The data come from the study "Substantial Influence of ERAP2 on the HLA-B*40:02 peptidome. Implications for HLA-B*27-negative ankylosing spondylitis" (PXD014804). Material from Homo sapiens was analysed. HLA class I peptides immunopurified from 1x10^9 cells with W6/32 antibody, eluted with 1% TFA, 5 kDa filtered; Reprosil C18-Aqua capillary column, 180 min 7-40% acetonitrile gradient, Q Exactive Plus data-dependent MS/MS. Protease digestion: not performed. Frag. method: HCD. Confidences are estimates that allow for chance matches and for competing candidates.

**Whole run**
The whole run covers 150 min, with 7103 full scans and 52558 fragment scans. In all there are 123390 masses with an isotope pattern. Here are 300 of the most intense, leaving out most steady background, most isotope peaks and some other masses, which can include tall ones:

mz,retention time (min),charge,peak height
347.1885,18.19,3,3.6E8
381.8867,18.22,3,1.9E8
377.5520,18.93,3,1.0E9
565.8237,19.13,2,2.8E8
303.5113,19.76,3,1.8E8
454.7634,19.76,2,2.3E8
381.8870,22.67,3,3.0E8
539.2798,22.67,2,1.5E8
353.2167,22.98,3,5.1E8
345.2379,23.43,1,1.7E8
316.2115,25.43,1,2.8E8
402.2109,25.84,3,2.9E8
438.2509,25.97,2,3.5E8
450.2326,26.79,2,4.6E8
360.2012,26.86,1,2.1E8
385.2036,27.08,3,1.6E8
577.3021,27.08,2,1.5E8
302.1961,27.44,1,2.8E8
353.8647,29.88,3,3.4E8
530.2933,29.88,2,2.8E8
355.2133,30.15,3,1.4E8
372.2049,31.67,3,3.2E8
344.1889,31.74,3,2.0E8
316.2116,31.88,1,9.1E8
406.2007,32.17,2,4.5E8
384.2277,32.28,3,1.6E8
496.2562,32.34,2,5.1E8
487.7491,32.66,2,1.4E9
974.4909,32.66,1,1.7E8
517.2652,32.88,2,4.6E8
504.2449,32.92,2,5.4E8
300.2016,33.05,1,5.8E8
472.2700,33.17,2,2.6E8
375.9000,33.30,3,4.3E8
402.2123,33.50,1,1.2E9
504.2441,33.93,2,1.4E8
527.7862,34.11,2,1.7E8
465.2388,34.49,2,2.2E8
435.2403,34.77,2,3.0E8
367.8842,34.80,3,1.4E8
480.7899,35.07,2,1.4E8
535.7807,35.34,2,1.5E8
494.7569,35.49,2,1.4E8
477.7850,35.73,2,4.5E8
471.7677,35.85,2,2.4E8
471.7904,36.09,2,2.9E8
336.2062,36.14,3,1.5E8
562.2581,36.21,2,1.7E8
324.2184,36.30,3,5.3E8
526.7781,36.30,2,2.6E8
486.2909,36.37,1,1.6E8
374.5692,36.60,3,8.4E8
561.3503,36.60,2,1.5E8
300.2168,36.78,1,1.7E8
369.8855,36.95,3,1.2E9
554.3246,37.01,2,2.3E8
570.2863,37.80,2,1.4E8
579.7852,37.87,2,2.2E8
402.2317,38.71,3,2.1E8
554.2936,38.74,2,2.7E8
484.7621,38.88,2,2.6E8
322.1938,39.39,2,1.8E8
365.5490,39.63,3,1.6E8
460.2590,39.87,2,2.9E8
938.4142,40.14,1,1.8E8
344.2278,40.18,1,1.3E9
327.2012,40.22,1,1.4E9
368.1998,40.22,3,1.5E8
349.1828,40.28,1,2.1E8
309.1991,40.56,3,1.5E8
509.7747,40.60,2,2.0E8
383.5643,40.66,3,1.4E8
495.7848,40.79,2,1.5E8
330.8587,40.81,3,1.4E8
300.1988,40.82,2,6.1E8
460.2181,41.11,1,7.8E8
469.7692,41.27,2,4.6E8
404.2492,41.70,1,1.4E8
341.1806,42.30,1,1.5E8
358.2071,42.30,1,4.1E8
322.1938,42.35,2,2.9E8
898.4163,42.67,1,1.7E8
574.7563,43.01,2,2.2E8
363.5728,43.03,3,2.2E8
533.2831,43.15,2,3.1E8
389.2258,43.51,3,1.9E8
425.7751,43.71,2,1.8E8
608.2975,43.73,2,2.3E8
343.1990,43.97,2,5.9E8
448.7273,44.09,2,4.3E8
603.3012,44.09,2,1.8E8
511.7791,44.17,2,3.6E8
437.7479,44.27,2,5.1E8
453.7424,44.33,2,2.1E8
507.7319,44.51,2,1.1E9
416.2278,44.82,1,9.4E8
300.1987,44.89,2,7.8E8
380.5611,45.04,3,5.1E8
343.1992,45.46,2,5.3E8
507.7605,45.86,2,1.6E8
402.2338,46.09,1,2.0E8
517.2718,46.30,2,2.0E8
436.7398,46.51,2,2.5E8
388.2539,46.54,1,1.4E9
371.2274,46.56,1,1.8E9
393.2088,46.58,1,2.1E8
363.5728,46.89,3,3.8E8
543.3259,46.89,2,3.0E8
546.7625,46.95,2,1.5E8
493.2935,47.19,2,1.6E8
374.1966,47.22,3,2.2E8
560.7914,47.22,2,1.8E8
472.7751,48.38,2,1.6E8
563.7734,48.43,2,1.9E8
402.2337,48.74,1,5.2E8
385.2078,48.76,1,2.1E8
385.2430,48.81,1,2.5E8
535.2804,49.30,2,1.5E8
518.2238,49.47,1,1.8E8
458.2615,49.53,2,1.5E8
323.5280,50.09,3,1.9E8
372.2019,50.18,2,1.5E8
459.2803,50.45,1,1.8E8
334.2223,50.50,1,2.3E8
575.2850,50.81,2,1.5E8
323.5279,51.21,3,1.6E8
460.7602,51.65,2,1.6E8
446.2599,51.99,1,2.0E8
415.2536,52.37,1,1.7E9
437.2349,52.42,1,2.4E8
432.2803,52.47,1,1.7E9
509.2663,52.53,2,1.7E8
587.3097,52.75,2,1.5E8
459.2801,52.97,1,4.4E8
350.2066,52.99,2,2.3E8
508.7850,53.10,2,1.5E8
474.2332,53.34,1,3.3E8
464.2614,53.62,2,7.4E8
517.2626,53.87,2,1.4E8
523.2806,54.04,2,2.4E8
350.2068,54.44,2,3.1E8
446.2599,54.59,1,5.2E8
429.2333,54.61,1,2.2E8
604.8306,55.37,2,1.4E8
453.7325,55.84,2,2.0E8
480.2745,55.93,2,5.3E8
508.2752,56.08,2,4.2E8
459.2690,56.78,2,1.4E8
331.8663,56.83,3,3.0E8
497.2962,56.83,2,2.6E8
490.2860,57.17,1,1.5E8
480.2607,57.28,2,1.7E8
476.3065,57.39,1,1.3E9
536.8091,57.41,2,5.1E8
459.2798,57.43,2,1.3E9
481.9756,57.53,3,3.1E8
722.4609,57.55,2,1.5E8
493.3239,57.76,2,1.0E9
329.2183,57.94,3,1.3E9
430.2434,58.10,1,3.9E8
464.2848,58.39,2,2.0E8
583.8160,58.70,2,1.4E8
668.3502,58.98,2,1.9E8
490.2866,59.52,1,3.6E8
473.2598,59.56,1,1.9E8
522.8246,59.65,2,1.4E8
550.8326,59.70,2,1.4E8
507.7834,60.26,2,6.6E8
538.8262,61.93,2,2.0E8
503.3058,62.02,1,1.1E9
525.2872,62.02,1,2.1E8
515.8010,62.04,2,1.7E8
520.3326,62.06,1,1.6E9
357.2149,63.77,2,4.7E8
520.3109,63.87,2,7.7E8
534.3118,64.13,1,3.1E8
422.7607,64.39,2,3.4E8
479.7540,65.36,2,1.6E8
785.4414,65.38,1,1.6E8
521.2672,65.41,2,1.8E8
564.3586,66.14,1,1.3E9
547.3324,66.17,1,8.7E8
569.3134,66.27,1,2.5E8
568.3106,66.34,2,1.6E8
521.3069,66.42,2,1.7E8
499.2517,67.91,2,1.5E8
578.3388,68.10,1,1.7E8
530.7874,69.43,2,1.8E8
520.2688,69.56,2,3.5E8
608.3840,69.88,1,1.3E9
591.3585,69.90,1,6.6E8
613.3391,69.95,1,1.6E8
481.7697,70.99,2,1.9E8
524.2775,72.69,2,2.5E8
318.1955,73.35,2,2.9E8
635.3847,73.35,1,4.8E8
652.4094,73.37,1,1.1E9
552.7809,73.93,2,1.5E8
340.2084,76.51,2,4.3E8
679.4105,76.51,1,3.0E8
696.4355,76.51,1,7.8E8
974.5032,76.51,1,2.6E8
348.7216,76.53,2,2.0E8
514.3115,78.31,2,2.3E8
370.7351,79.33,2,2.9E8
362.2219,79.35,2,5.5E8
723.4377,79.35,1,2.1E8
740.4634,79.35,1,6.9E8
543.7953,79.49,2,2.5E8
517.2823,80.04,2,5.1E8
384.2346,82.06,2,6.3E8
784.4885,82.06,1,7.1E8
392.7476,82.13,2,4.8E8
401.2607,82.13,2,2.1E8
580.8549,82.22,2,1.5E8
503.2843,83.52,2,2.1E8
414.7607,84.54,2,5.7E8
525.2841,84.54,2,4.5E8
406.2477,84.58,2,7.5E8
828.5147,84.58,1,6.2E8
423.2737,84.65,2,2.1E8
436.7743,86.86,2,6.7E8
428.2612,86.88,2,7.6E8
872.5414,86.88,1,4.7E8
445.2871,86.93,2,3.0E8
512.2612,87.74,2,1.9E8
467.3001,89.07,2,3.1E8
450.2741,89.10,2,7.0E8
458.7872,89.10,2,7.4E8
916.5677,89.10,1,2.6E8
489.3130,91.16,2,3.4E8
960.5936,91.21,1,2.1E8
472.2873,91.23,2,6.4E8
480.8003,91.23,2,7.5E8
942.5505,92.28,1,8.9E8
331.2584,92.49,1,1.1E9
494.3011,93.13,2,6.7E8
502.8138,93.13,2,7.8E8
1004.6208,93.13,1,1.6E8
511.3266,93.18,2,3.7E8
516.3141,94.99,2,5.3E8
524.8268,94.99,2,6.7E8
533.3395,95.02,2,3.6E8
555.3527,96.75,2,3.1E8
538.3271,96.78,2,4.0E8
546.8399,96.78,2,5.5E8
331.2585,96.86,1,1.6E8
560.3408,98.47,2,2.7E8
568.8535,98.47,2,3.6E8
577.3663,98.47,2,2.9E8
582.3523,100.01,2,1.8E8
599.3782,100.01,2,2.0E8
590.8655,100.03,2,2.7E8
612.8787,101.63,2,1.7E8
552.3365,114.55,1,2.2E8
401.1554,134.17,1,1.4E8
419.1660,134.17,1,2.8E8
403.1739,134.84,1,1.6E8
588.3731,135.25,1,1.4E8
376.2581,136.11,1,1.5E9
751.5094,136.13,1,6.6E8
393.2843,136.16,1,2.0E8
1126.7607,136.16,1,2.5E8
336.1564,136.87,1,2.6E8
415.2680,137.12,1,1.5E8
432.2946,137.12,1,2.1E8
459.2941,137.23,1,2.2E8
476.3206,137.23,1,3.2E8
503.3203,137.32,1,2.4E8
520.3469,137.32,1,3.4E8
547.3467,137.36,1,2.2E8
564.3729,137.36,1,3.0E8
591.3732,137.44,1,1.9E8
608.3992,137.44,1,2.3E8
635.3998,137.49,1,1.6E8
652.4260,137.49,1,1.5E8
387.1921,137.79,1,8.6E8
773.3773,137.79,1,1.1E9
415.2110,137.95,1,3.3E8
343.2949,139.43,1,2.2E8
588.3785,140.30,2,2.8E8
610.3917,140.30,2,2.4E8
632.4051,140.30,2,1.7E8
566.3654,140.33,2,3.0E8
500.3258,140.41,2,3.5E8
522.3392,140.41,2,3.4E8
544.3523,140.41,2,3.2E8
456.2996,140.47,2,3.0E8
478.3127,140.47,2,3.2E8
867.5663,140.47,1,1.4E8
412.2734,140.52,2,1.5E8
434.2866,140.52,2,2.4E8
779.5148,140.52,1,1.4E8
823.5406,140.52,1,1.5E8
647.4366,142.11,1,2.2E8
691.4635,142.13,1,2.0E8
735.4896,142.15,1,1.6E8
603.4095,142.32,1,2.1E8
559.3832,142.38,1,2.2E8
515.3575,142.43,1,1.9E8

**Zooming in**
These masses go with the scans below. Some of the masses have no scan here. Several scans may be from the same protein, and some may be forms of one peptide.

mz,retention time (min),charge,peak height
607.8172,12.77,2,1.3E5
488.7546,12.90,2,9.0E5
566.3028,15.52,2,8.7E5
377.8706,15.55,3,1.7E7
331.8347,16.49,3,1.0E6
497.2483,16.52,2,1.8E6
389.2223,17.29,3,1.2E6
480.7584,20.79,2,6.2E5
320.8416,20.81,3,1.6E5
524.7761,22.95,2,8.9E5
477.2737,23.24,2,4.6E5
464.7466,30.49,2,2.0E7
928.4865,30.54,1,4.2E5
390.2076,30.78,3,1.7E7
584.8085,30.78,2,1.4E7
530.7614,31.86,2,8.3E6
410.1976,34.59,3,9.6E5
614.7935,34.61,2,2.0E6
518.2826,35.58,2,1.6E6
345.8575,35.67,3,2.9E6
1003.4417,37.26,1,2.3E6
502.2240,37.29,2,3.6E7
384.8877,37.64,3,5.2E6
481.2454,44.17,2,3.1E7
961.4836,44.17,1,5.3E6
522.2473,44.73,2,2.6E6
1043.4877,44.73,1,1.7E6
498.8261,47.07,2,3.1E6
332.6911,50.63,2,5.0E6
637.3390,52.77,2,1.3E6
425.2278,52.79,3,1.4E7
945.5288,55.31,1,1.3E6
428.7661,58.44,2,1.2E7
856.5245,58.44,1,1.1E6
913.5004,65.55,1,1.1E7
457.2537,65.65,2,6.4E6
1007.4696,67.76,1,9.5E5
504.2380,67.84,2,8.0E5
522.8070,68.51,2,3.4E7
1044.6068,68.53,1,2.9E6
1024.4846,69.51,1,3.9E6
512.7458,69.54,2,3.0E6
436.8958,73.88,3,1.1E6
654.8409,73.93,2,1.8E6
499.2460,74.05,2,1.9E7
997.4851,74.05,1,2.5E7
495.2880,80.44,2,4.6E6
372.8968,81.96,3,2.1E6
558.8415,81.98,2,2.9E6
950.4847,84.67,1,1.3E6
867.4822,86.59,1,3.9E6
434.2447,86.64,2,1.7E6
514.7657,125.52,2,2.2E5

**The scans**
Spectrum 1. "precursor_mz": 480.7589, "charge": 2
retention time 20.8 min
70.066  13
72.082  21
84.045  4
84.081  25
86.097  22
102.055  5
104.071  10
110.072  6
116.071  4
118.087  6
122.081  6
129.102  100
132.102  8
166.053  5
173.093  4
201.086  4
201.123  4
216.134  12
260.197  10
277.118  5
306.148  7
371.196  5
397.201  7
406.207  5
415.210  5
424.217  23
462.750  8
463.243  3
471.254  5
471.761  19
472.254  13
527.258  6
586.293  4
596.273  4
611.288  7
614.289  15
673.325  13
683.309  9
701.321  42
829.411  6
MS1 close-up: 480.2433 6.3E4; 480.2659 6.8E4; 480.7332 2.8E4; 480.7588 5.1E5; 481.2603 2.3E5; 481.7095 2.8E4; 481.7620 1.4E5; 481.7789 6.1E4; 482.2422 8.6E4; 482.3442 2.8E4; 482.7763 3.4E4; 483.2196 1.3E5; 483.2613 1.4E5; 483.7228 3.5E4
Explained peaks: 132.102 is y1 +L; 260.197 is y2 +K; 527.258 is b5; 614.289 is b6 +S; 701.321 is b7 +S; 829.411 is b8 +K; 415.210 is b8++; 596.273 is b6-H2O; 683.309 is b7-H2O; 406.207 is b8-H2O++; 586.293 is a6; 673.325 is a7; 70.066 is Imm-P; 84.045 is Imm-E-H2O; 84.081 is Imm-K-NH3; 86.097 is Imm-L/I; 102.055 is Imm-E
Proposed peptide: REGPSSSKL
Confidence: 99%
Alternative assignments: none found

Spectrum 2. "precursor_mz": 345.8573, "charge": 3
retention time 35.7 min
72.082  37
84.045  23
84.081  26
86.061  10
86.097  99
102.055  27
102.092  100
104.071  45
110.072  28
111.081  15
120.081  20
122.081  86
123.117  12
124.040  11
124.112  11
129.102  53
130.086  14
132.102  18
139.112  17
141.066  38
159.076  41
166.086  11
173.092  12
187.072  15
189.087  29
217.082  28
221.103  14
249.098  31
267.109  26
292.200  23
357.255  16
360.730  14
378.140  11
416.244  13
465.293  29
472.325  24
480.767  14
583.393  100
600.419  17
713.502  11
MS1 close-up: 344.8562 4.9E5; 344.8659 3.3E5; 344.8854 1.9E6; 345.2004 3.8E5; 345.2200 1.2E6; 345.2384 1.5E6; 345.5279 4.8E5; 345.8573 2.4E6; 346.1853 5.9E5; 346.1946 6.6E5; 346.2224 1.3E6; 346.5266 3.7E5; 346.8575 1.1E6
Explained peaks: 583.393 is y5; 292.200 is y5++; 360.730 is y6++ +H; 187.072 is b2 +GE; 416.244 is y7-H2O++; 480.767 is y8-H2O++; 159.076 is a2; 72.082 is Imm-V; 84.045 is Imm-E-H2O; 86.097 is Imm-L/I; 102.055 is Imm-E; 110.072 is Imm-H
Proposed peptide: GEEHPIRVV
Confidence: 90%
Alternative assignments: none found

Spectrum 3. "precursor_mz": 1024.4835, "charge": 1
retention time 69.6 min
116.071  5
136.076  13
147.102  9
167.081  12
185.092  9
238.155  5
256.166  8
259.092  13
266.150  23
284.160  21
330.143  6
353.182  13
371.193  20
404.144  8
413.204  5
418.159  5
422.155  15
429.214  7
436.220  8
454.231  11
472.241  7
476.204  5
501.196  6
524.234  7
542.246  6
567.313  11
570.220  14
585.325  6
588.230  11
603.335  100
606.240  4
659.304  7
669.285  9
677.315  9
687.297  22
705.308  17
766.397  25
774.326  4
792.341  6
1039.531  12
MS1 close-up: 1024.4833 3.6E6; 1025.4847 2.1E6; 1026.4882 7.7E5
Explained peaks: 603.335 is y6; 766.397 is y7 +Y; 259.092 is b2 +EE; 422.155 is b3 +Y; 606.240 is b5 +PS; 705.308 is b6 +V; 792.341 is b7 +S; 585.325 is y6-H2O; 501.196 is b4-H2O; 588.230 is b5-H2O; 687.297 is b6-H2O; 774.326 is b7-H2O; 677.315 is a6; 167.081 is int(PS-H2O); 185.092 is int(PS); 266.150 is int(PSV-H2O); 284.160 is int(PSV); 371.193 is int(PSVS); 472.241 is int(PSVST); 136.076 is Imm-Y
Proposed peptide: EEYPSVSTL
Confidence: 99%
Alternative assignments: none found

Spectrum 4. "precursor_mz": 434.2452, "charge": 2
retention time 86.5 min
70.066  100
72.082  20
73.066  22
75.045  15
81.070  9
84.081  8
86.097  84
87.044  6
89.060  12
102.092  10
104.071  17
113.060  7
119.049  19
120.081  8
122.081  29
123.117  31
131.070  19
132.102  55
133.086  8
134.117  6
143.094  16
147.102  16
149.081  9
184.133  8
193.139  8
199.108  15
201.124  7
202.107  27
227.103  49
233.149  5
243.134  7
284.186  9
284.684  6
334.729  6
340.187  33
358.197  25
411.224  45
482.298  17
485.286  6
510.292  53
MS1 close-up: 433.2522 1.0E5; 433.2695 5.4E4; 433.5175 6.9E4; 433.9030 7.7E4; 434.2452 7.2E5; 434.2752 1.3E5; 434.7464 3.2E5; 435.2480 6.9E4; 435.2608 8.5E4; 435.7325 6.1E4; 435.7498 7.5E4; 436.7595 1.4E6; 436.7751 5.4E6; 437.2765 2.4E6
Explained peaks: 132.102 is y1 +L; 358.197 is y3 +PE; 227.103 is b2 +PE; 340.187 is b3 +I; 411.224 is b4 +A; 510.292 is b5 +V; 243.134 is y2-H2O; 199.108 is a2; 482.298 is a5; 70.066 is Imm-P; 72.082 is Imm-V; 86.097 is Imm-L/I
Proposed peptide: PEIAVPEL
Confidence: 95%
Alternative assignments: none found

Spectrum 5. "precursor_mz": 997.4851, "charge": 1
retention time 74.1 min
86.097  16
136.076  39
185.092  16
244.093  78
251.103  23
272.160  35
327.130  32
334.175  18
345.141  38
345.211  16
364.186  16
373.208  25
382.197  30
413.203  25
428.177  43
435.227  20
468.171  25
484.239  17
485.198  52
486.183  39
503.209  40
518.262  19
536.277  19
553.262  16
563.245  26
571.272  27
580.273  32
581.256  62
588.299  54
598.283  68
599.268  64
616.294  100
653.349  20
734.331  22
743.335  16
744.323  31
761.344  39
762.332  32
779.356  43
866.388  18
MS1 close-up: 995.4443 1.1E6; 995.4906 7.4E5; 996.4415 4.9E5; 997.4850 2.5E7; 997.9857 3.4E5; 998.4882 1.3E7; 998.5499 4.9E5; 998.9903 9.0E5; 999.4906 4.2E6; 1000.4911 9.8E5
Explained peaks: 382.197 is y3 +YSL; 653.349 is y6 +TGL; 244.093 is b2 +NE; 345.141 is b3 +T; 503.209 is b5 +TG; 616.294 is b6 +L; 779.356 is b7 +Y; 866.388 is b8 +S; 364.186 is y3-H2O; 428.177 is b4-H2O; 485.198 is b5-H2O; 486.183 is b5-NH3; 598.283 is b6-H2O; 599.268 is b6-NH3; 761.344 is b7-H2O; 762.332 is b7-NH3; 588.299 is a6; 251.103 is int(YS); 272.160 is int(TGL); 334.175 is int(GLY); 373.208 is int(TTGL); 435.227 is int(TGLY); 86.097 is Imm-L/I; 136.076 is Imm-Y
Proposed peptide: NETTGLYSL
Confidence: 99%
Alternative assignments: none found

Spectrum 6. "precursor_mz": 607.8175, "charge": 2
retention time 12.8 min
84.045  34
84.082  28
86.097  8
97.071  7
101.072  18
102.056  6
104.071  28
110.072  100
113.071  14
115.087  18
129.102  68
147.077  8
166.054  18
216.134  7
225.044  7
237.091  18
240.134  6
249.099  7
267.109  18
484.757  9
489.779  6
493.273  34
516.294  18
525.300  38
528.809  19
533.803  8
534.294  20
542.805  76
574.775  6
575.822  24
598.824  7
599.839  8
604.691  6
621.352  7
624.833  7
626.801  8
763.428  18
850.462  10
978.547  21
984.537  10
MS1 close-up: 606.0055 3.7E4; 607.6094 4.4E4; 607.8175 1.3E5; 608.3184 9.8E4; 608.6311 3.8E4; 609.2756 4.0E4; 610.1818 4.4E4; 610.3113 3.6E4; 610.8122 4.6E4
Explained peaks: 166.054 is y1 +M[Oxidation]; 237.091 is y2 +A; 621.352 is b5; 763.428 is b7 +AA; 850.462 is b8 +S; 978.547 is b9 +K; 489.779 is b9++; 525.300 is b10++ +A; 516.294 is b10-H2O++; 575.822 is precursor-CH4SO++; 598.824 is precursor-H2O++; 84.045 is Imm-E-H2O; 84.082 is Imm-K-NH3; 102.056 is Imm-E; 110.072 is Imm-H
Proposed peptide: REHVVAASKAM[Oxidation]
Confidence: 98%
Alternative assignments: none found

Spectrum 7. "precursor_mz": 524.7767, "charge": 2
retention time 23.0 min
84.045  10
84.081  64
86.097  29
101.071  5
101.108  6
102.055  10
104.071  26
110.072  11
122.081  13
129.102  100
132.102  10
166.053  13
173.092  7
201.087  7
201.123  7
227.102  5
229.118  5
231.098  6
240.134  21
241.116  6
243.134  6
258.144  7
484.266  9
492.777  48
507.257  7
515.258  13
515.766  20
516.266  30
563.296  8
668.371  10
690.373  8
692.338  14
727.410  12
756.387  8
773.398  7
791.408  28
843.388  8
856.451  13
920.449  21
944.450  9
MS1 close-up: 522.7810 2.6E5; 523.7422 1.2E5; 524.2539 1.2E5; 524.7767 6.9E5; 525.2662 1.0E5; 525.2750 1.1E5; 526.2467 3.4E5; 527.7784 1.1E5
Explained peaks: 166.053 is y1 +M[Oxidation]; 563.296 is y4 +QLR; 692.338 is y5 +E; 791.408 is y6 +V; 920.449 is y7 +E; 258.144 is b2 +KE; 727.410 is y6-CH4SO; 773.398 is y6-H2O; 856.451 is y7-CH4SO; 240.134 is b2-H2O; 241.116 is b2-NH3; 101.108 is a1; 492.777 is precursor-CH4SO++; 515.766 is precursor-H2O++; 516.266 is precursor-NH3++; 84.045 is Imm-E-H2O; 84.081 is Imm-K-NH3; 86.097 is Imm-L/I; 101.071 is Imm-Q; 102.055 is Imm-E
Proposed peptide: KEVEQLRM[Oxidation]
Confidence: 99%
Alternative assignments: none found

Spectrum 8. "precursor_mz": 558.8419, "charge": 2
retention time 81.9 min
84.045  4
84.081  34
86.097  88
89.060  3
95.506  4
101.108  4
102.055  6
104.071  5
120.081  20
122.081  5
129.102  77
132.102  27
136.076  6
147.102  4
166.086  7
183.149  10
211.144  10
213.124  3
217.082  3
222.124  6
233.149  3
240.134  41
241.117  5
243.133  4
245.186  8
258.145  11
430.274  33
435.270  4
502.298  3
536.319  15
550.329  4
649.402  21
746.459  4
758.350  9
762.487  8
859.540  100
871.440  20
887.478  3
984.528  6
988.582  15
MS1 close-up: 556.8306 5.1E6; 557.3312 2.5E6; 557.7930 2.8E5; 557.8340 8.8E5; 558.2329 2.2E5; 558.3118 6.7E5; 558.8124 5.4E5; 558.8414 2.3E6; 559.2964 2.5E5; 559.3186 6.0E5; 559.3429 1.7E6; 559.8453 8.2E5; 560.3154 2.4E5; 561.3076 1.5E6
Explained peaks: 132.102 is y1 +L; 435.270 is y3 +FR; 536.319 is y4 +T; 649.402 is y5 +L; 762.487 is y6 +L; 859.540 is y7 +P; 430.274 is y7++; 988.582 is y8 +E; 258.145 is b2 +KE; 240.134 is b2-H2O; 241.117 is b2-NH3; 101.108 is a1; 550.329 is precursor-NH3++; 183.149 is int(PL-CO); 211.144 is int(PL); 84.045 is Imm-E-H2O; 84.081 is Imm-K-NH3; 86.097 is Imm-L/I; 102.055 is Imm-E; 120.081 is Imm-F
Proposed peptide: KEPLLTFRL
Confidence: 99%
Alternative assignments: none found

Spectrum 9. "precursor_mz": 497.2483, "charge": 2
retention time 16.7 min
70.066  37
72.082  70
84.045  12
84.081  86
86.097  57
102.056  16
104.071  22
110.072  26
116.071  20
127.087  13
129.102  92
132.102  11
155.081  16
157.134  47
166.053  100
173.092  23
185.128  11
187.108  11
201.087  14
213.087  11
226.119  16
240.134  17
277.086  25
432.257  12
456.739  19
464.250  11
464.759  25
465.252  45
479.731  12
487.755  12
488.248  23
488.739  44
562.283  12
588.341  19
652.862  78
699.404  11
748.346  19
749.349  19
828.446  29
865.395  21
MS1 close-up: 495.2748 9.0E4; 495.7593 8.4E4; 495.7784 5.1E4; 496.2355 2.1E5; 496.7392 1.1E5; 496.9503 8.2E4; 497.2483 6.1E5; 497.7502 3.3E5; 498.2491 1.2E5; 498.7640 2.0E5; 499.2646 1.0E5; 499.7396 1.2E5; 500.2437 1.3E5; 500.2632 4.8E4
Explained peaks: 166.053 is y1 +M[Oxidation]; 865.395 is y7; 699.404 is b6; 828.446 is b7 +E; 277.086 is y2-H2O; 240.134 is b2-H2O; 465.252 is precursor-CH4SO++; 488.248 is precursor-H2O++; 488.739 is precursor-NH3++; 84.045 is Imm-E-H2O; 84.081 is Imm-K-NH3; 86.097 is Imm-L/I; 102.056 is Imm-E
Proposed peptide: KEKLEAEM[Oxidation]
Confidence: 90%
Alternative assignments: none found

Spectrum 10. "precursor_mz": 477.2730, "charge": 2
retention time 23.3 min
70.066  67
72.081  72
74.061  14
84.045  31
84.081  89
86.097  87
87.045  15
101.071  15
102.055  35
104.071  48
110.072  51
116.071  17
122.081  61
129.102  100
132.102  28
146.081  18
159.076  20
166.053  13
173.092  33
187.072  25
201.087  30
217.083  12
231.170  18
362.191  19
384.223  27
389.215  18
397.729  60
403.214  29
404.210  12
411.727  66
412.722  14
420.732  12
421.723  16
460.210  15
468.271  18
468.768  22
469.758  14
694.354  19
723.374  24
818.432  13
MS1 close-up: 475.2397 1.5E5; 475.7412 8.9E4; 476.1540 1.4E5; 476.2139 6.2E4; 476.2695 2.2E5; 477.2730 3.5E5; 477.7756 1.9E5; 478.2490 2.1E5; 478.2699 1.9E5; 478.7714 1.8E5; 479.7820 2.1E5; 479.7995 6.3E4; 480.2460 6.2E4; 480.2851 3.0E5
Explained peaks: 132.102 is y1 +I; 231.170 is y2 +V; 723.374 is b6; 362.191 is b6++; 411.727 is b7++ +V; 403.214 is b7-NH3++; 468.271 is precursor-H2O++; 72.081 is Imm-V; 84.081 is Imm-K-NH3; 86.097 is Imm-L/I; 110.072 is Imm-H
Proposed peptide: KDKVDHVI
Confidence: 30%
Alternative assignments: something unlisted (70%)

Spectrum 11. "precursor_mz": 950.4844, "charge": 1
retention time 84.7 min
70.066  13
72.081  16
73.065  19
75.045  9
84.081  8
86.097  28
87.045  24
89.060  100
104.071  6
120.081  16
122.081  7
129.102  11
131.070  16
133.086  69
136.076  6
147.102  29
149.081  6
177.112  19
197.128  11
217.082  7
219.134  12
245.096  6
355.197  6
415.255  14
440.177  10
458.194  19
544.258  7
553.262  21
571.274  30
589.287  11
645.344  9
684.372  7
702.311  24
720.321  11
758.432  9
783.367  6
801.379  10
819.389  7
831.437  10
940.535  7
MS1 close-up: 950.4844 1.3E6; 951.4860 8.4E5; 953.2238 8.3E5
Explained peaks: 217.082 is b2 +SE; 589.287 is b6; 720.321 is b7 +M; 819.389 is b8 +V; 458.194 is b5-H2O; 571.274 is b6-H2O; 702.311 is b7-H2O; 801.379 is b8-H2O; 72.081 is Imm-V; 86.097 is Imm-L/I
Proposed peptide: SETGTLMVL
Confidence: 99%
Alternative assignments: none found

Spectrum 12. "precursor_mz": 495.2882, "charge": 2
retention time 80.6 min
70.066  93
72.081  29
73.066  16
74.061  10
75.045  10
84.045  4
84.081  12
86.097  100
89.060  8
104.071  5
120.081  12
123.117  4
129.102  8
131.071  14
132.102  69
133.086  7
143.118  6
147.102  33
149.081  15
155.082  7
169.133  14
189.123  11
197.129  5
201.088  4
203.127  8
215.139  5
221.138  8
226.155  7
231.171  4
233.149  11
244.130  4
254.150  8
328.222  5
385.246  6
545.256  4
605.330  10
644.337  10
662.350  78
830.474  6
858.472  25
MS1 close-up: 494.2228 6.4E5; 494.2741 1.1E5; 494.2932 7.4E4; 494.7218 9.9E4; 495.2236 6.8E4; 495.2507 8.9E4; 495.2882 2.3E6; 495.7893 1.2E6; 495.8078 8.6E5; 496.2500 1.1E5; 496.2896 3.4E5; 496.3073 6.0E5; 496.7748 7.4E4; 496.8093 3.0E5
Explained peaks: 132.102 is y1 +L; 231.171 is y2 +V; 328.222 is y3 +P; 385.246 is y4 +G; 244.130 is b2 +KD; 605.330 is b5 +TFL; 662.350 is b6 +G; 858.472 is b8 +PV; 644.337 is b6-H2O; 830.474 is a8; 155.082 is int(GP); 169.133 is int(PV-CO); 197.129 is int(PV); 254.150 is int(GPV); 70.066 is Imm-P; 72.081 is Imm-V; 74.061 is Imm-T; 84.081 is Imm-K-NH3; 86.097 is Imm-L/I; 120.081 is Imm-F
Proposed peptide: KDTFLGPVL
Confidence: 98%
Alternative assignments: none found

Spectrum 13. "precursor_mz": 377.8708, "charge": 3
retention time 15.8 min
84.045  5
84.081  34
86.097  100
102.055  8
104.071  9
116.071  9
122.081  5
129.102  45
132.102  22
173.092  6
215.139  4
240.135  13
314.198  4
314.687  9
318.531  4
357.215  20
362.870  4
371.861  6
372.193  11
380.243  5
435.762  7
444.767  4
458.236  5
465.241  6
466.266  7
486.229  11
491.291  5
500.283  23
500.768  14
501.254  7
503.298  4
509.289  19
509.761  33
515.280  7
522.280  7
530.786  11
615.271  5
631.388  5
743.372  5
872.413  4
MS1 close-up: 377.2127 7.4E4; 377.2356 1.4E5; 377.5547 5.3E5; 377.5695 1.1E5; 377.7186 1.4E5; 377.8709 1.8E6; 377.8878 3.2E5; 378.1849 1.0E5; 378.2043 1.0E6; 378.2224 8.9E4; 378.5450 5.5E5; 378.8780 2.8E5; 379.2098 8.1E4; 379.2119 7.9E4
Explained peaks: 132.102 is y1 +L; 466.266 is y7++; 530.786 is y8++ +E; 486.229 is b4; 615.271 is b5 +E; 743.372 is b6 +K; 372.193 is b6++; 872.413 is b7 +E; 314.687 is y5-H2O++; 522.280 is y8-NH3++; 173.092 is a2; 458.236 is a4; 515.280 is int(EKEK); 84.045 is Imm-E-H2O; 84.081 is Imm-K-NH3; 86.097 is Imm-L/I; 102.055 is Imm-E
Proposed peptide: AEREEKEKL
Confidence: 99%
Alternative assignments: none found

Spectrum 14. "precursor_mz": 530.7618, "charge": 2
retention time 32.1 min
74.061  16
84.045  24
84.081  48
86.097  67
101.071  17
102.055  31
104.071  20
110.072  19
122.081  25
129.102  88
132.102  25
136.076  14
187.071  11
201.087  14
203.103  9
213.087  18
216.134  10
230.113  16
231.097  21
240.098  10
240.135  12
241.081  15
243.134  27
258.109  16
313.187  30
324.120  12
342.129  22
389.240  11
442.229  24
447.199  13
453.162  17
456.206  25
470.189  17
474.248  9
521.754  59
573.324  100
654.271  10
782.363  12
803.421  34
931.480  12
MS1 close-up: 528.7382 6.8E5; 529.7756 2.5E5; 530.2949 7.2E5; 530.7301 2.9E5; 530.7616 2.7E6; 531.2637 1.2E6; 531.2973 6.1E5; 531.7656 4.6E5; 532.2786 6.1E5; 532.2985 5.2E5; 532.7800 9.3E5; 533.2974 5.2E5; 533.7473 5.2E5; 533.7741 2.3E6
Explained peaks: 132.102 is y1 +L; 389.240 is y3 +KE; 573.324 is y5 +PS; 803.421 is y7 +TE; 258.109 is b2 +QE; 243.134 is y2-H2O; 240.098 is b2-H2O; 241.081 is b2-NH3; 342.129 is b3-NH3; 470.189 is b4-H2O; 654.271 is b6-H2O; 782.363 is b7-H2O; 456.206 is b8-H2O++; 101.071 is a1; 230.113 is a2; 521.754 is precursor-H2O++; 203.103 is int(ET-CO); 213.087 is int(ET-H2O); 216.134 is int(SK); 231.097 is int(ET); 313.187 is int(PSK); 442.229 is int(EPSK); 74.061 is Imm-T; 84.045 is Imm-E-H2O; 84.081 is Imm-K-NH3; 86.097 is Imm-L/I; 102.055 is Imm-E
Proposed peptide: QETEPSKEL
Confidence: 99%
Alternative assignments: none found

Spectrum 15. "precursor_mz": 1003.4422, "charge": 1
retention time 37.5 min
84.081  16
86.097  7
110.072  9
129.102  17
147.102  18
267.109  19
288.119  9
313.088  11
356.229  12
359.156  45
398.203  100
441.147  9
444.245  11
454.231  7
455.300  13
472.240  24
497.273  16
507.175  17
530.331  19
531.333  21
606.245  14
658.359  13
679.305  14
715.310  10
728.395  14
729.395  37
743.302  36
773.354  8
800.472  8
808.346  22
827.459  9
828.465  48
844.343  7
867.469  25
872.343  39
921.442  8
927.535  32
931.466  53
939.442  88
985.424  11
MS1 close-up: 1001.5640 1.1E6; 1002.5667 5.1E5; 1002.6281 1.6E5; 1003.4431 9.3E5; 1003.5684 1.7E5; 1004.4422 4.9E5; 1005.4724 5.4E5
Explained peaks: 398.203 is y3 +HEL; 497.273 is y4 +V; 773.354 is y6 +M[Oxidation]E; 507.175 is b4; 606.245 is b5 +V; 743.302 is b6 +H; 872.343 is b7 +E; 679.305 is b6-CH4SO; 808.346 is b7-CH4SO; 715.310 is a6; 939.442 is precursor-CH4SO; 985.424 is precursor-H2O; 86.097 is Imm-L/I; 110.072 is Imm-H
Proposed peptide: TEM[Oxidation]EVHEL
Confidence: 99%
Alternative assignments: none found

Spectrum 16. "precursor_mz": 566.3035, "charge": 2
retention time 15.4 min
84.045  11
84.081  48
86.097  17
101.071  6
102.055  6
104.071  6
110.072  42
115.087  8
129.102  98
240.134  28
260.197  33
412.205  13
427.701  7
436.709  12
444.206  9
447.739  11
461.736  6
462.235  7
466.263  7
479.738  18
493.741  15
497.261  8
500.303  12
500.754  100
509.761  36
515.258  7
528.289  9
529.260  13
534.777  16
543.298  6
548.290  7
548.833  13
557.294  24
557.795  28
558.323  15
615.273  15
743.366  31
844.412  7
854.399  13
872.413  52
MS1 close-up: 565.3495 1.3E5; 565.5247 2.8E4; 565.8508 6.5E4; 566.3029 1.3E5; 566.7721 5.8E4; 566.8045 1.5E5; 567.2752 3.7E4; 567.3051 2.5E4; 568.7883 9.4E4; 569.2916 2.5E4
The same neutral mass as scan 13, in a different charge state and at about the same time. Recurring here: scan 13's b5, b6, b7 and y7++.
Explained peaks: 260.197 is y2 +KL; 466.263 is y7++; 615.273 is b5; 743.366 is b6 +K; 872.413 is b7 +E; 436.709 is b7++; 500.754 is b8++ +K; 500.303 is y4-NH3; 854.399 is b7-H2O; 427.701 is b7-H2O++; 844.412 is a7; 557.294 is precursor-H2O++; 557.795 is precursor-NH3++; 84.045 is Imm-E-H2O; 84.081 is Imm-K-NH3; 86.097 is Imm-L/I; 102.055 is Imm-E
Proposed peptide: AEREEKEKL
Confidence: 95%
Alternative assignments: none found

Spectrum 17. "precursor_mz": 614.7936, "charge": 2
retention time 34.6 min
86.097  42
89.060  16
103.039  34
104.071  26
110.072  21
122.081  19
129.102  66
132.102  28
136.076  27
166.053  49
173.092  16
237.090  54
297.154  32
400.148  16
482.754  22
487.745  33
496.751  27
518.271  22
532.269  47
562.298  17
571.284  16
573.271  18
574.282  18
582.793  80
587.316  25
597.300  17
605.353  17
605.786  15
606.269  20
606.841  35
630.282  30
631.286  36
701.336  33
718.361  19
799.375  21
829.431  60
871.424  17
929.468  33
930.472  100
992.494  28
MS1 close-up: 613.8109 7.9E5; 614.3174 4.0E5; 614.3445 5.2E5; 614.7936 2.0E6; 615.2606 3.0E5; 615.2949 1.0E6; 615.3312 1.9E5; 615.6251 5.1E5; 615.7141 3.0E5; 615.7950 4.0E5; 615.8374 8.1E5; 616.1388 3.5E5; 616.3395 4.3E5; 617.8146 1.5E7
Explained peaks: 166.053 is y1 +M[Oxidation]; 237.090 is y2 +A; 701.336 is b5; 829.431 is b6 +K; 992.494 is b7 +Y; 496.751 is b7++; 532.269 is b8++ +A; 173.092 is y2-CH4SO; 487.745 is b7-H2O++; 582.793 is precursor-CH4SO++; 605.786 is precursor-H2O++; 136.076 is Imm-Y
Proposed peptide: REWTQKYAM[Oxidation]
Confidence: 99%
Alternative assignments: none found

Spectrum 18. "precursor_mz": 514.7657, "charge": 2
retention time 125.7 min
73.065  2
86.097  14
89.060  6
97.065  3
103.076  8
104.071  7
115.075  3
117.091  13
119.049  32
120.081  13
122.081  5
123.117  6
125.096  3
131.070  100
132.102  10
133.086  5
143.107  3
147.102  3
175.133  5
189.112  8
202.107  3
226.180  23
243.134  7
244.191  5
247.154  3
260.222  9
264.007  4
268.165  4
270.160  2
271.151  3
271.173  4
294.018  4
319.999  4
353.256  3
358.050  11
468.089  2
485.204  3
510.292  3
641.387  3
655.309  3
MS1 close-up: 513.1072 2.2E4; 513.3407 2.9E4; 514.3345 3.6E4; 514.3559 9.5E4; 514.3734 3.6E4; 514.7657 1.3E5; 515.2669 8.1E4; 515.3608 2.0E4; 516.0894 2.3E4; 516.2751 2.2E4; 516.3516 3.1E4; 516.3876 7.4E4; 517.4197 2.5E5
Explained peaks: 132.102 is y1 +L; 485.204 is b5; 655.309 is b7 +LG; 243.134 is y2-H2O; 86.097 is Imm-L/I
Proposed peptide: TGDPNLGLEL
Confidence: 50%
Alternative assignments: [Gln->pyro-Glu]-QEFPLGIEL (15%); something unlisted (35%)

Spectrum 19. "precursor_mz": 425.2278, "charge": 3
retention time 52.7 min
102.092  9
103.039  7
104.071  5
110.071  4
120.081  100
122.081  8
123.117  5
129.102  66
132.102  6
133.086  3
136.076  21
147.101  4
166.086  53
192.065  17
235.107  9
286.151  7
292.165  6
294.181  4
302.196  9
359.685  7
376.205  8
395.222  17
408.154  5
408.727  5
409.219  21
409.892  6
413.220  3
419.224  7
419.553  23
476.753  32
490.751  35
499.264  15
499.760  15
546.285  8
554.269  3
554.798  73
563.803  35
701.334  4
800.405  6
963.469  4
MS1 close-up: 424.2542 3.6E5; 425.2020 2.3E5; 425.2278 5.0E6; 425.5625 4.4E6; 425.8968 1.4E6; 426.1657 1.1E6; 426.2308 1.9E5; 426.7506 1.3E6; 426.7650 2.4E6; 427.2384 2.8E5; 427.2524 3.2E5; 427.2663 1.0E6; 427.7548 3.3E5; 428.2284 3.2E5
Explained peaks: 166.086 is y1 +F; 294.181 is y2 +K; 286.151 is b2 +RE; 359.685 is b5++ +REF; 409.219 is b6++ +V; 490.751 is b7++ +Y; 554.798 is b8++ +K; 554.269 is b4-NH3; 701.334 is b5-NH3; 800.405 is b6-NH3; 963.469 is b7-NH3; 546.285 is b8-NH3++; 419.224 is precursor-H2O+++; 419.553 is precursor-NH3+++; 292.165 is int(YK); 120.081 is Imm-F; 136.076 is Imm-Y
Proposed peptide: REREFVYKF
Confidence: 99%
Alternative assignments: none found

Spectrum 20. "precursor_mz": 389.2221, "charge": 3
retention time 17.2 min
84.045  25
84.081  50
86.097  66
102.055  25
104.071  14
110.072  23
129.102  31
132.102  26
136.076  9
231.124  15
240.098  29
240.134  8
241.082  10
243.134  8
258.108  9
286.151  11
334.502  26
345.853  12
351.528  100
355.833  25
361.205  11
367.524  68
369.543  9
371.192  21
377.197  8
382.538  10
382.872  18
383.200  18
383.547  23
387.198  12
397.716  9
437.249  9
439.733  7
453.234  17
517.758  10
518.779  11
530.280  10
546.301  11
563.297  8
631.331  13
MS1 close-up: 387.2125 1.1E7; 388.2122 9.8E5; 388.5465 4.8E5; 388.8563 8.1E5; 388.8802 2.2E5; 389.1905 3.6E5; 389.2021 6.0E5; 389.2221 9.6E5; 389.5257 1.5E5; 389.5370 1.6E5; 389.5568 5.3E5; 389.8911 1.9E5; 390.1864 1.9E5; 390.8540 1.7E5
Explained peaks: 132.102 is y1 +L; 286.151 is b2 +RE; 439.733 is b7++; 383.547 is precursor-NH3+++; 84.045 is Imm-E-H2O; 86.097 is Imm-L/I; 102.055 is Imm-E; 110.072 is Imm-H
Proposed peptide: RERHVAERL
Confidence: 90%
Alternative assignments: none found

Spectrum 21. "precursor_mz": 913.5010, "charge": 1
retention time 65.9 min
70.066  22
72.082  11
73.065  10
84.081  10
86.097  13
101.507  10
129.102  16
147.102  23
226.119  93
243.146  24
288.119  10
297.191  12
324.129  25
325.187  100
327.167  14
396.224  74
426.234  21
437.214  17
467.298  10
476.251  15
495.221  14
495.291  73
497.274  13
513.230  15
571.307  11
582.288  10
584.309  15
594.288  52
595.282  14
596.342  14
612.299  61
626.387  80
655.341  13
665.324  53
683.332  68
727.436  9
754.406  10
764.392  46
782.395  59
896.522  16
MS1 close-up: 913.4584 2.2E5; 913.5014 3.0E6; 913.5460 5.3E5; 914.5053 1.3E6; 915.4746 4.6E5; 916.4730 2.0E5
Explained peaks: 626.387 is y6; 727.436 is y7 +T; 288.119 is b3 +GET; 513.230 is b5 +PQ; 612.299 is b6 +V; 683.332 is b7 +A; 495.221 is b5-H2O; 594.288 is b6-H2O; 665.324 is b7-H2O; 764.392 is b8-H2O; 655.341 is a7; 226.119 is int(PQ); 325.187 is int(PQV); 327.167 is int(TPQ); 396.224 is int(PQVA); 426.234 is int(TPQV); 495.291 is int(PQVAV); 70.066 is Imm-P; 72.082 is Imm-V; 86.097 is Imm-L/I
Proposed peptide: GETPQVAVI
Confidence: 99%
Alternative assignments: none found

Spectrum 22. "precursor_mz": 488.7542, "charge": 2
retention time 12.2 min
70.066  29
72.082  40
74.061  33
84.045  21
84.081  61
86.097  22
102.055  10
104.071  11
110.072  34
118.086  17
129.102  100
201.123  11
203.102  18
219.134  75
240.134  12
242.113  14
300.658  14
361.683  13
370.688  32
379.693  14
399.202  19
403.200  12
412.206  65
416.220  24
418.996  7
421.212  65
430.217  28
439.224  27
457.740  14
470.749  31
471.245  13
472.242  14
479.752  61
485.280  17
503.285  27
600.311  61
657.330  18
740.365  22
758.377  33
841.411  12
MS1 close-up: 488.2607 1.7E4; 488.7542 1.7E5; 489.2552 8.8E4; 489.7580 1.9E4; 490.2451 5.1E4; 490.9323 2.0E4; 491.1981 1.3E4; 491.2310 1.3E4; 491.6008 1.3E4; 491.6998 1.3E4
Explained peaks: -
Proposed peptide: no peptide assigned

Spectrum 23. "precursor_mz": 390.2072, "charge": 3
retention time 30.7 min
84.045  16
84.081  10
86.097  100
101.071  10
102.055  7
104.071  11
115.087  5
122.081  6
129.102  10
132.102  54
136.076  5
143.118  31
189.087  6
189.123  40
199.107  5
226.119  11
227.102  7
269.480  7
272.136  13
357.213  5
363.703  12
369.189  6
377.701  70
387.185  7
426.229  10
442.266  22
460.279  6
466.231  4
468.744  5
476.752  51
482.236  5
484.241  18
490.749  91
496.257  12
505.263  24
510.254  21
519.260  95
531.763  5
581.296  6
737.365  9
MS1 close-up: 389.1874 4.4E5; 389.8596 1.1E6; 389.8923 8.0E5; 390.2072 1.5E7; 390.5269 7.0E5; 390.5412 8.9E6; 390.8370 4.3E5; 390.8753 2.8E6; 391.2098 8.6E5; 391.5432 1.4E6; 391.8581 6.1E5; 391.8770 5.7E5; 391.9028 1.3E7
Explained peaks: 132.102 is y1 +L; 189.123 is y2 +G; 377.701 is b6++; 426.229 is b7++ +P; 490.749 is b8++ +E; 519.260 is b9++ +G; 737.365 is b6-NH3; 369.189 is b6-NH3++; 482.236 is b8-NH3++; 510.254 is b9-H2O++; 199.107 is int(PE-CO); 226.119 is int(QP); 227.102 is int(PE); 84.045 is Imm-E-H2O; 86.097 is Imm-L/I; 101.071 is Imm-Q; 102.055 is Imm-E
Proposed peptide: RERPSQPEGL
Confidence: 90%
Alternative assignments: none found

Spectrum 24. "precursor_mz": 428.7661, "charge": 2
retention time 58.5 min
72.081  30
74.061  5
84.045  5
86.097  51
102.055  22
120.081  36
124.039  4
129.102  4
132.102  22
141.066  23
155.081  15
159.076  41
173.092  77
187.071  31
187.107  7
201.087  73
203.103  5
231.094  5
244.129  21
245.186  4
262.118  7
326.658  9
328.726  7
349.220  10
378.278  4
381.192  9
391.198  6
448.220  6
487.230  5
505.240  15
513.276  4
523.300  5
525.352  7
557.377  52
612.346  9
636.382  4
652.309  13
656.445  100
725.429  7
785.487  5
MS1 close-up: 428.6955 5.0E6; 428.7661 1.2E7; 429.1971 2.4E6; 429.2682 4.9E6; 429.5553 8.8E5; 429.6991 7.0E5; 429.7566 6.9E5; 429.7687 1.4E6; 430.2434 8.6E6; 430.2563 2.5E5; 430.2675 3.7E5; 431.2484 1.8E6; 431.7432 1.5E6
Explained peaks: 132.102 is y1 +L; 245.186 is y2 +L; 557.377 is y5 +GRV; 656.445 is y6 +V; 328.726 is y6++; 785.487 is y7 +E; 201.087 is b2 +AE; 513.276 is b5 +VGR; 612.346 is b6 +V; 725.429 is b7 +L; 173.092 is a2; 72.081 is Imm-V; 84.045 is Imm-E-H2O; 86.097 is Imm-L/I; 102.055 is Imm-E
Proposed peptide: AEVGRVLL
Confidence: 99%
Alternative assignments: none found

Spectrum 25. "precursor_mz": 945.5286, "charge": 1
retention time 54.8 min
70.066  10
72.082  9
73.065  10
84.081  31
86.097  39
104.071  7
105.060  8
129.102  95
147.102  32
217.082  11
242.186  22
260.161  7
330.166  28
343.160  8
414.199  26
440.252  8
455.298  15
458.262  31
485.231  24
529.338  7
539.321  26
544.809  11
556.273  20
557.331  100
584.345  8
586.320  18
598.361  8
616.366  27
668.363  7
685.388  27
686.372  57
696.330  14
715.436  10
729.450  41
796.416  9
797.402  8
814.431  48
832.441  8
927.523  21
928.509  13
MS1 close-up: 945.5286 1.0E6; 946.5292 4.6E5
Explained peaks: 260.161 is y2 +QL; 616.366 is y5 +KVE; 729.450 is y6 +I; 217.082 is b2 +TD; 330.166 is b3 +I; 458.262 is b4 +K; 557.331 is b5 +V; 686.372 is b6 +E; 814.431 is b7 +Q; 598.361 is y5-H2O; 440.252 is b4-H2O; 539.321 is b5-H2O; 668.363 is b6-H2O; 796.416 is b7-H2O; 797.402 is b7-NH3; 529.338 is a5; 927.523 is precursor-H2O; 242.186 is int(IK); 72.082 is Imm-V; 84.081 is Imm-K-NH3; 86.097 is Imm-L/I
Proposed peptide: TDIKVEQL
Confidence: 99%
Alternative assignments: none found

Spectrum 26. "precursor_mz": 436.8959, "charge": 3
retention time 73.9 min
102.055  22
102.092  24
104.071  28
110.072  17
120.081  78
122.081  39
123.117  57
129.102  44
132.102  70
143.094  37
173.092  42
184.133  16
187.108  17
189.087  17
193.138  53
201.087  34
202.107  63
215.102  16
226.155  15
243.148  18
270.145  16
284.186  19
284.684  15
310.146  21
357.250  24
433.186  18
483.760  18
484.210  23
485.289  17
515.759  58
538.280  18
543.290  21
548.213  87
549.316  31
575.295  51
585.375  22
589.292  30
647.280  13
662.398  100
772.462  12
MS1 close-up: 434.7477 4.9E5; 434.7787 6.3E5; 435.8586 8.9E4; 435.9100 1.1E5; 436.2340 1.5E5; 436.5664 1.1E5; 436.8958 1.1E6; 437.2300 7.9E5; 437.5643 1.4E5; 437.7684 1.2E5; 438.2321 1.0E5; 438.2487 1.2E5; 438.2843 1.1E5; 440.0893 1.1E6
Explained peaks: 132.102 is y1 +L; 549.316 is y4 +RNF; 662.398 is y5 +I; 433.186 is b3 +REM[Oxidation]; 548.213 is b4 +D; 647.280 is b5 +V; 515.759 is b8++ +IRN; 589.292 is b9++ +F; 102.055 is Imm-E; 120.081 is Imm-F
Proposed peptide: REM[Oxidation]DVIRNFL
Confidence: 99%
Alternative assignments: none found

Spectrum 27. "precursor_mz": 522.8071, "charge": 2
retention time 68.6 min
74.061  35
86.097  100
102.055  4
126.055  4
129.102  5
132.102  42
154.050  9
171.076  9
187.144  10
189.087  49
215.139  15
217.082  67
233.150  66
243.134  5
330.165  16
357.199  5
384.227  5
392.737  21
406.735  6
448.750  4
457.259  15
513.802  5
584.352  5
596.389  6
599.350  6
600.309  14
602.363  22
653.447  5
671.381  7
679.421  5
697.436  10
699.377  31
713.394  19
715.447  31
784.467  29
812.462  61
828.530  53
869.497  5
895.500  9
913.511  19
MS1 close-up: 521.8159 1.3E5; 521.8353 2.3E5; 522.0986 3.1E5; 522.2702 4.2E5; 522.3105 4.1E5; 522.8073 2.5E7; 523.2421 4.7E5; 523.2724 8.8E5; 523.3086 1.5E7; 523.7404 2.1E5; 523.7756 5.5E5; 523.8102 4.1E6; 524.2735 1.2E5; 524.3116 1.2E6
Explained peaks: 132.102 is y1 +L; 233.150 is y2 +T; 602.363 is y5 +RNV; 715.447 is y6 +I; 828.530 is y7 +L; 217.082 is b2 +SE; 330.165 is b3 +L; 599.350 is b5 +IR; 713.394 is b6 +N; 357.199 is b6++; 812.462 is b7 +V; 406.735 is b7++; 913.511 is b8 +T; 457.259 is b8++; 215.139 is y2-H2O; 584.352 is y5-H2O; 697.436 is y6-H2O; 895.500 is b8-H2O; 448.750 is b8-NH3++; 189.087 is a2; 784.467 is a7; 513.802 is precursor-H2O++; 243.134 is int(EL); 74.061 is Imm-T; 86.097 is Imm-L/I; 102.055 is Imm-E
Proposed peptide: SELIRNVTL
Confidence: 99%
Alternative assignments: none found

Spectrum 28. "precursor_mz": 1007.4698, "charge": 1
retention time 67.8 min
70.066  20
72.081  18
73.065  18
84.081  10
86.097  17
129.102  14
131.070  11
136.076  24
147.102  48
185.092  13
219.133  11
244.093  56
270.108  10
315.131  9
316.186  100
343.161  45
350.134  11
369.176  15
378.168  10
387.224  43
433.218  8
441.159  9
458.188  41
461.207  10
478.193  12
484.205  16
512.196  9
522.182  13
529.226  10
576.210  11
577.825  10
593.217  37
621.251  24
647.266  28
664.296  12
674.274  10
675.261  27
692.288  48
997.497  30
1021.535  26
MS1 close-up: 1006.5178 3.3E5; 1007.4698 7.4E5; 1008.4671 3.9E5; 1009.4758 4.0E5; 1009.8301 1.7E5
Explained peaks: 219.133 is y2 +SL; 316.186 is y3 +P; 387.224 is y4 +A; 244.093 is b2 +NE; 343.161 is b3 +V; 458.188 is b4 +D; 621.251 is b5 +Y; 692.288 is b6 +A; 441.159 is b4-NH3; 674.274 is b6-H2O; 675.261 is b6-NH3; 664.296 is a6; 185.092 is int(PS); 350.134 is int(DYA); 378.168 is int(VDY); 70.066 is Imm-P; 72.081 is Imm-V; 86.097 is Imm-L/I; 136.076 is Imm-Y
Proposed peptide: NEVDYAPSL
Confidence: 99%
Alternative assignments: none found

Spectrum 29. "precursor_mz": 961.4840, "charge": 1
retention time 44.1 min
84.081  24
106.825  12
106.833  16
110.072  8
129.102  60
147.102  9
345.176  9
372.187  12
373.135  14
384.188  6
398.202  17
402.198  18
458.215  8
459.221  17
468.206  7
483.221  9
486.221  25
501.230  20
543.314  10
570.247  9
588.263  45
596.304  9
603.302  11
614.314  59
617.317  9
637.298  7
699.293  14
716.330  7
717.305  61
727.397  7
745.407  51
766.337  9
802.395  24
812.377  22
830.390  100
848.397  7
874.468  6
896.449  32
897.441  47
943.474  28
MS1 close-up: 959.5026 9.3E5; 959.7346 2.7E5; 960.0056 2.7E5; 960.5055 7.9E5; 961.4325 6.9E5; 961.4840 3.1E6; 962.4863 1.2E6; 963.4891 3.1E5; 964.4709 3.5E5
Explained peaks: 617.317 is y6; 745.407 is y7 +K; 345.176 is b3 +SEK; 402.198 is b4 +G; 459.221 is b5 +G; 588.263 is b6 +E; 717.305 is b7 +E; 830.390 is b8 +L; 727.397 is y7-H2O; 384.188 is b4-H2O; 570.247 is b6-H2O; 699.293 is b7-H2O; 812.377 is b8-H2O; 802.395 is a8; 943.474 is precursor-H2O; 372.187 is int(EKGG); 373.135 is int(GGEE); 84.081 is Imm-K-NH3
Proposed peptide: SEKGGEELL
Confidence: 99%
Alternative assignments: none found

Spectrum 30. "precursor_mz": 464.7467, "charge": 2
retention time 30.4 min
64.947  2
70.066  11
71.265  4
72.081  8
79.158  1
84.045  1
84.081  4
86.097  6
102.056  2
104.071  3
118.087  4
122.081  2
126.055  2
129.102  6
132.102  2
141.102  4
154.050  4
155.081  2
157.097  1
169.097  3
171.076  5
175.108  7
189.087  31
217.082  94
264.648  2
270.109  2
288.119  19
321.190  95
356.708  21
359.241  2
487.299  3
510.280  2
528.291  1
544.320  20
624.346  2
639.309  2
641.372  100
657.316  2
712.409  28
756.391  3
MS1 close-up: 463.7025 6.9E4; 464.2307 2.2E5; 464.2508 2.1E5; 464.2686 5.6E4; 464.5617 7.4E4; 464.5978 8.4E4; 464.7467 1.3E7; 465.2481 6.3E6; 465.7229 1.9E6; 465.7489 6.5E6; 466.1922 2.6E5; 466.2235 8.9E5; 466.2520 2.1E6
Explained peaks: 132.102 is y1 +L; 359.241 is y3 +RA; 487.299 is y4 +Q; 544.320 is y5 +G; 641.372 is y6 +P; 321.190 is y6++; 712.409 is y7 +A; 356.708 is y7++; 217.082 is b2 +SE; 288.119 is b3 +A; 624.346 is y6-NH3; 270.109 is b3-H2O; 189.087 is a2; 141.102 is int(AP-CO); 155.081 is int(PG); 169.097 is int(AP); 510.280 is int(PGQRA); 70.066 is Imm-P; 84.045 is Imm-E-H2O; 86.097 is Imm-L/I; 102.056 is Imm-E
Proposed peptide: SEAPGQRAL
Confidence: 99%
Alternative assignments: none found

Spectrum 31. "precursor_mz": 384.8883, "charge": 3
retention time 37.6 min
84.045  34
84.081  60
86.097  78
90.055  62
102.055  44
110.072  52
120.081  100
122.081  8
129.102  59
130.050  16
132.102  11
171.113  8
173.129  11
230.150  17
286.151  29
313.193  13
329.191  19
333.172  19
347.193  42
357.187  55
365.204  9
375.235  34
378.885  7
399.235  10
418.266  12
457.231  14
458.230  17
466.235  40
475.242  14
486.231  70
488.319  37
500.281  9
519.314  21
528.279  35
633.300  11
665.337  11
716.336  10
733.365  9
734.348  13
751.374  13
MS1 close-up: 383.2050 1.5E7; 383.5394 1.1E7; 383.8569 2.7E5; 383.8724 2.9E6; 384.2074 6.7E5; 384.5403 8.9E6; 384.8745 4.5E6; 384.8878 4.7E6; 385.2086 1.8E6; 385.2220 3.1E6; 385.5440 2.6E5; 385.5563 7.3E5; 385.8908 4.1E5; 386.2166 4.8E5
Explained peaks: 132.102 is y1 +L; 375.235 is y3 +SR; 488.319 is y4 +L; 313.193 is y5++ +H; 286.151 is b2 +RE; 399.235 is b3 +I; 528.279 is b4 +E; 665.337 is b5 +H; 333.172 is b5++; 500.281 is a4; 378.885 is precursor-H2O+++; 84.045 is Imm-E-H2O; 86.097 is Imm-L/I; 102.055 is Imm-E; 110.072 is Imm-H
Proposed peptide: REIEHLSRL
Confidence: 99%
Alternative assignments: none found
Likely co-fragmented peptide: REAEFTKSIA (3+), giving 90.055 is y1; 357.187 is b3; 418.266 is y4; 486.231 is b4; 519.314 is y5; 633.300 is b5; 734.348 is b6

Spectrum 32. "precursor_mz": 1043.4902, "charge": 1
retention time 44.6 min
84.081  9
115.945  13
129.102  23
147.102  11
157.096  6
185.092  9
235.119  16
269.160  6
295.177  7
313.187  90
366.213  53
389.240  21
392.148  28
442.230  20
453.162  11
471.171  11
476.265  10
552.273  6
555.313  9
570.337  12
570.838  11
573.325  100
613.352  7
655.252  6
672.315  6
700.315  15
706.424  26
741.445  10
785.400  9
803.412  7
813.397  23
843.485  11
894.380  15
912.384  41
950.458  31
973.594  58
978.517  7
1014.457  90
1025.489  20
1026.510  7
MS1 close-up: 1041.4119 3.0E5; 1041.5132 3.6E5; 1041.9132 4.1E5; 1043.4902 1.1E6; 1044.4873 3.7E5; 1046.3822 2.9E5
Relative to scan 14, the neutral mass is about 17.03 Da lighter. Recurring here: scan 14's y3, y5 and y7.
Explained peaks: 389.240 is y3 +KEL; 476.265 is y4 +S; 573.325 is y5 +P; 803.412 is y7 +TE; 471.171 is b4; 655.252 is b6 +PS; 912.384 is b8 +KE; 555.313 is y5-H2O; 785.400 is y7-H2O; 453.162 is b4-H2O; 894.380 is b8-H2O; 1025.489 is precursor-H2O; 295.177 is int(PSK-H2O); 313.187 is int(PSK); 442.230 is int(EPSK); 84.081 is Imm-K-NH3
Proposed peptide: [Gln->pyro-Glu]-QETEPSKEL
Confidence: 99%
Alternative assignments: none found

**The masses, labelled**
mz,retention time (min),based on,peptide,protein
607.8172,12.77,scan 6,REHVVAASKAM[Oxidation],EIF3CL (or a close relative)
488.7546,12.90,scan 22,no label,-
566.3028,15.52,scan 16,AEREEKEKL,CHAF1A
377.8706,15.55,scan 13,AEREEKEKL,CHAF1A
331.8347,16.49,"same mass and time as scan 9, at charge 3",KEKLEAEM[Oxidation],SMC2 (or a close relative)
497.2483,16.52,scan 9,KEKLEAEM[Oxidation],SMC2 (or a close relative)
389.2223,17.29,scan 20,RERHVAERL,ARHGEF1
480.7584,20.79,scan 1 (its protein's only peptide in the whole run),REGPSSSKL,HDAC6 (rests on one peptide)
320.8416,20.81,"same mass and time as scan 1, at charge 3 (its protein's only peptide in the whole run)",REGPSSSKL,HDAC6 (rests on one peptide)
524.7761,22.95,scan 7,KEVEQLRM[Oxidation],FXR1
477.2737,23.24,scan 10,KDKVDHVI (only a guess),"CUL4A, if the peptide is right"
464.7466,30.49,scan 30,SEAPGQRAL,EIF4G1
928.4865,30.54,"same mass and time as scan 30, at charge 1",SEAPGQRAL,EIF4G1
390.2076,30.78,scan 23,RERPSQPEGL,EIF4G1
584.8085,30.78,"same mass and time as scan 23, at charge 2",RERPSQPEGL,EIF4G1
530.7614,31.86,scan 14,QETEPSKEL,CCPG1
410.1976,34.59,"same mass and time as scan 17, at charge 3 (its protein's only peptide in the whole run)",REWTQKYAM[Oxidation],UBE2D1 (or a close relative) (rests on one peptide)
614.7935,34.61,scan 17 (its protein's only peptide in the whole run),REWTQKYAM[Oxidation],UBE2D1 (or a close relative) (rests on one peptide)
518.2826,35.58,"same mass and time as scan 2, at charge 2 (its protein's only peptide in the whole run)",GEEHPIRVV,ARMH3 (rests on one peptide)
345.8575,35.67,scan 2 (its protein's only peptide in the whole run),GEEHPIRVV,ARMH3 (rests on one peptide)
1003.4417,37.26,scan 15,TEM[Oxidation]EVHEL,PHACTR1
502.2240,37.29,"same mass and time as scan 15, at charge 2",TEM[Oxidation]EVHEL,PHACTR1
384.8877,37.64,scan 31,REIEHLSRL,SMC2
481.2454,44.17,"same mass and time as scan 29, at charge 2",SEKGGEELL,EIF4G1
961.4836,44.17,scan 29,SEKGGEELL,EIF4G1
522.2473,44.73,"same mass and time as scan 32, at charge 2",[Gln->pyro-Glu]-QETEPSKEL,CCPG1
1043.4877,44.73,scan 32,[Gln->pyro-Glu]-QETEPSKEL,CCPG1
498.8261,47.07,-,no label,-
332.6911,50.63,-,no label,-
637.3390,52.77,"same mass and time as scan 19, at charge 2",REREFVYKF,FERRY3
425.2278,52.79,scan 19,REREFVYKF,FERRY3
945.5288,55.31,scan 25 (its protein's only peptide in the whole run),TDIKVEQL,ARHGAP5 (rests on one peptide)
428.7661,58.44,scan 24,AEVGRVLL,ANKHD1 (or a close relative)
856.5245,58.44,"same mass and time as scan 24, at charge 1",AEVGRVLL,ANKHD1 (or a close relative)
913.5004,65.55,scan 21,GETPQVAVI,EIF4G1
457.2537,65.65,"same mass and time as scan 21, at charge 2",GETPQVAVI,EIF4G1
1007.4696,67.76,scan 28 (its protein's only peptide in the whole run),NEVDYAPSL,CDIN1 (rests on one peptide)
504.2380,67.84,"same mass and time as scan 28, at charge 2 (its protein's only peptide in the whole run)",NEVDYAPSL,CDIN1 (rests on one peptide)
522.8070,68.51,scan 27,SELIRNVTL,EFTUD2
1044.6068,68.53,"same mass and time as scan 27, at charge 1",SELIRNVTL,EFTUD2
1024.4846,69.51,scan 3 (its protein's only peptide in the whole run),EEYPSVSTL,ZBTB11 (rests on one peptide)
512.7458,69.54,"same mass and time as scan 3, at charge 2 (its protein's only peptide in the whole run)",EEYPSVSTL,ZBTB11 (rests on one peptide)
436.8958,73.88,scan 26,REM[Oxidation]DVIRNFL,CDC6
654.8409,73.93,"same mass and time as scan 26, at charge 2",REM[Oxidation]DVIRNFL,CDC6
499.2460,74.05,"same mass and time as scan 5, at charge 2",NETTGLYSL,DAPP1
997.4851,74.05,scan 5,NETTGLYSL,DAPP1
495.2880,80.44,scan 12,KDTFLGPVL,NOC2L
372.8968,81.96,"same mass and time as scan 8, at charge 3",KEPLLTFRL,RACGAP1
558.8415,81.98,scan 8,KEPLLTFRL,RACGAP1
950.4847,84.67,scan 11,SETGTLMVL,DAPP1
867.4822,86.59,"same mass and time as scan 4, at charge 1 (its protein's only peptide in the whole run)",PEIAVPEL,UFC1 (rests on one peptide)
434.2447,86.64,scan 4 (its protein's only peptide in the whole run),PEIAVPEL,UFC1 (rests on one peptide)
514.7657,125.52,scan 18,TGDPNLGLEL (uncertain),-

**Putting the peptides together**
- Scans 5 and 11: 2 peptides of Dual adapter for phosphotyrosine and 3-phosphotyrosine and 3-phosphoinositide (DAPP1, Q9UN19). These scans cover residues 64-72 and 117-125 of its 280 residues.
- Scans 9 and 31: 2 peptides of Structural maintenance of chromosomes protein 2 (SMC2, O95347). These scans cover residues 225-233 and 458-465 of its 1197 residues. 1 of the peptides could also come from a close relative.
- Scans 21, 23, 29 and 30: 4 peptides of Eukaryotic translation initiation factor 4 gamma 1 (EIF4G1, Q04637). These scans cover residues 221-229, 476-484, 1195-1204 and 1430-1438 of its 1599 residues.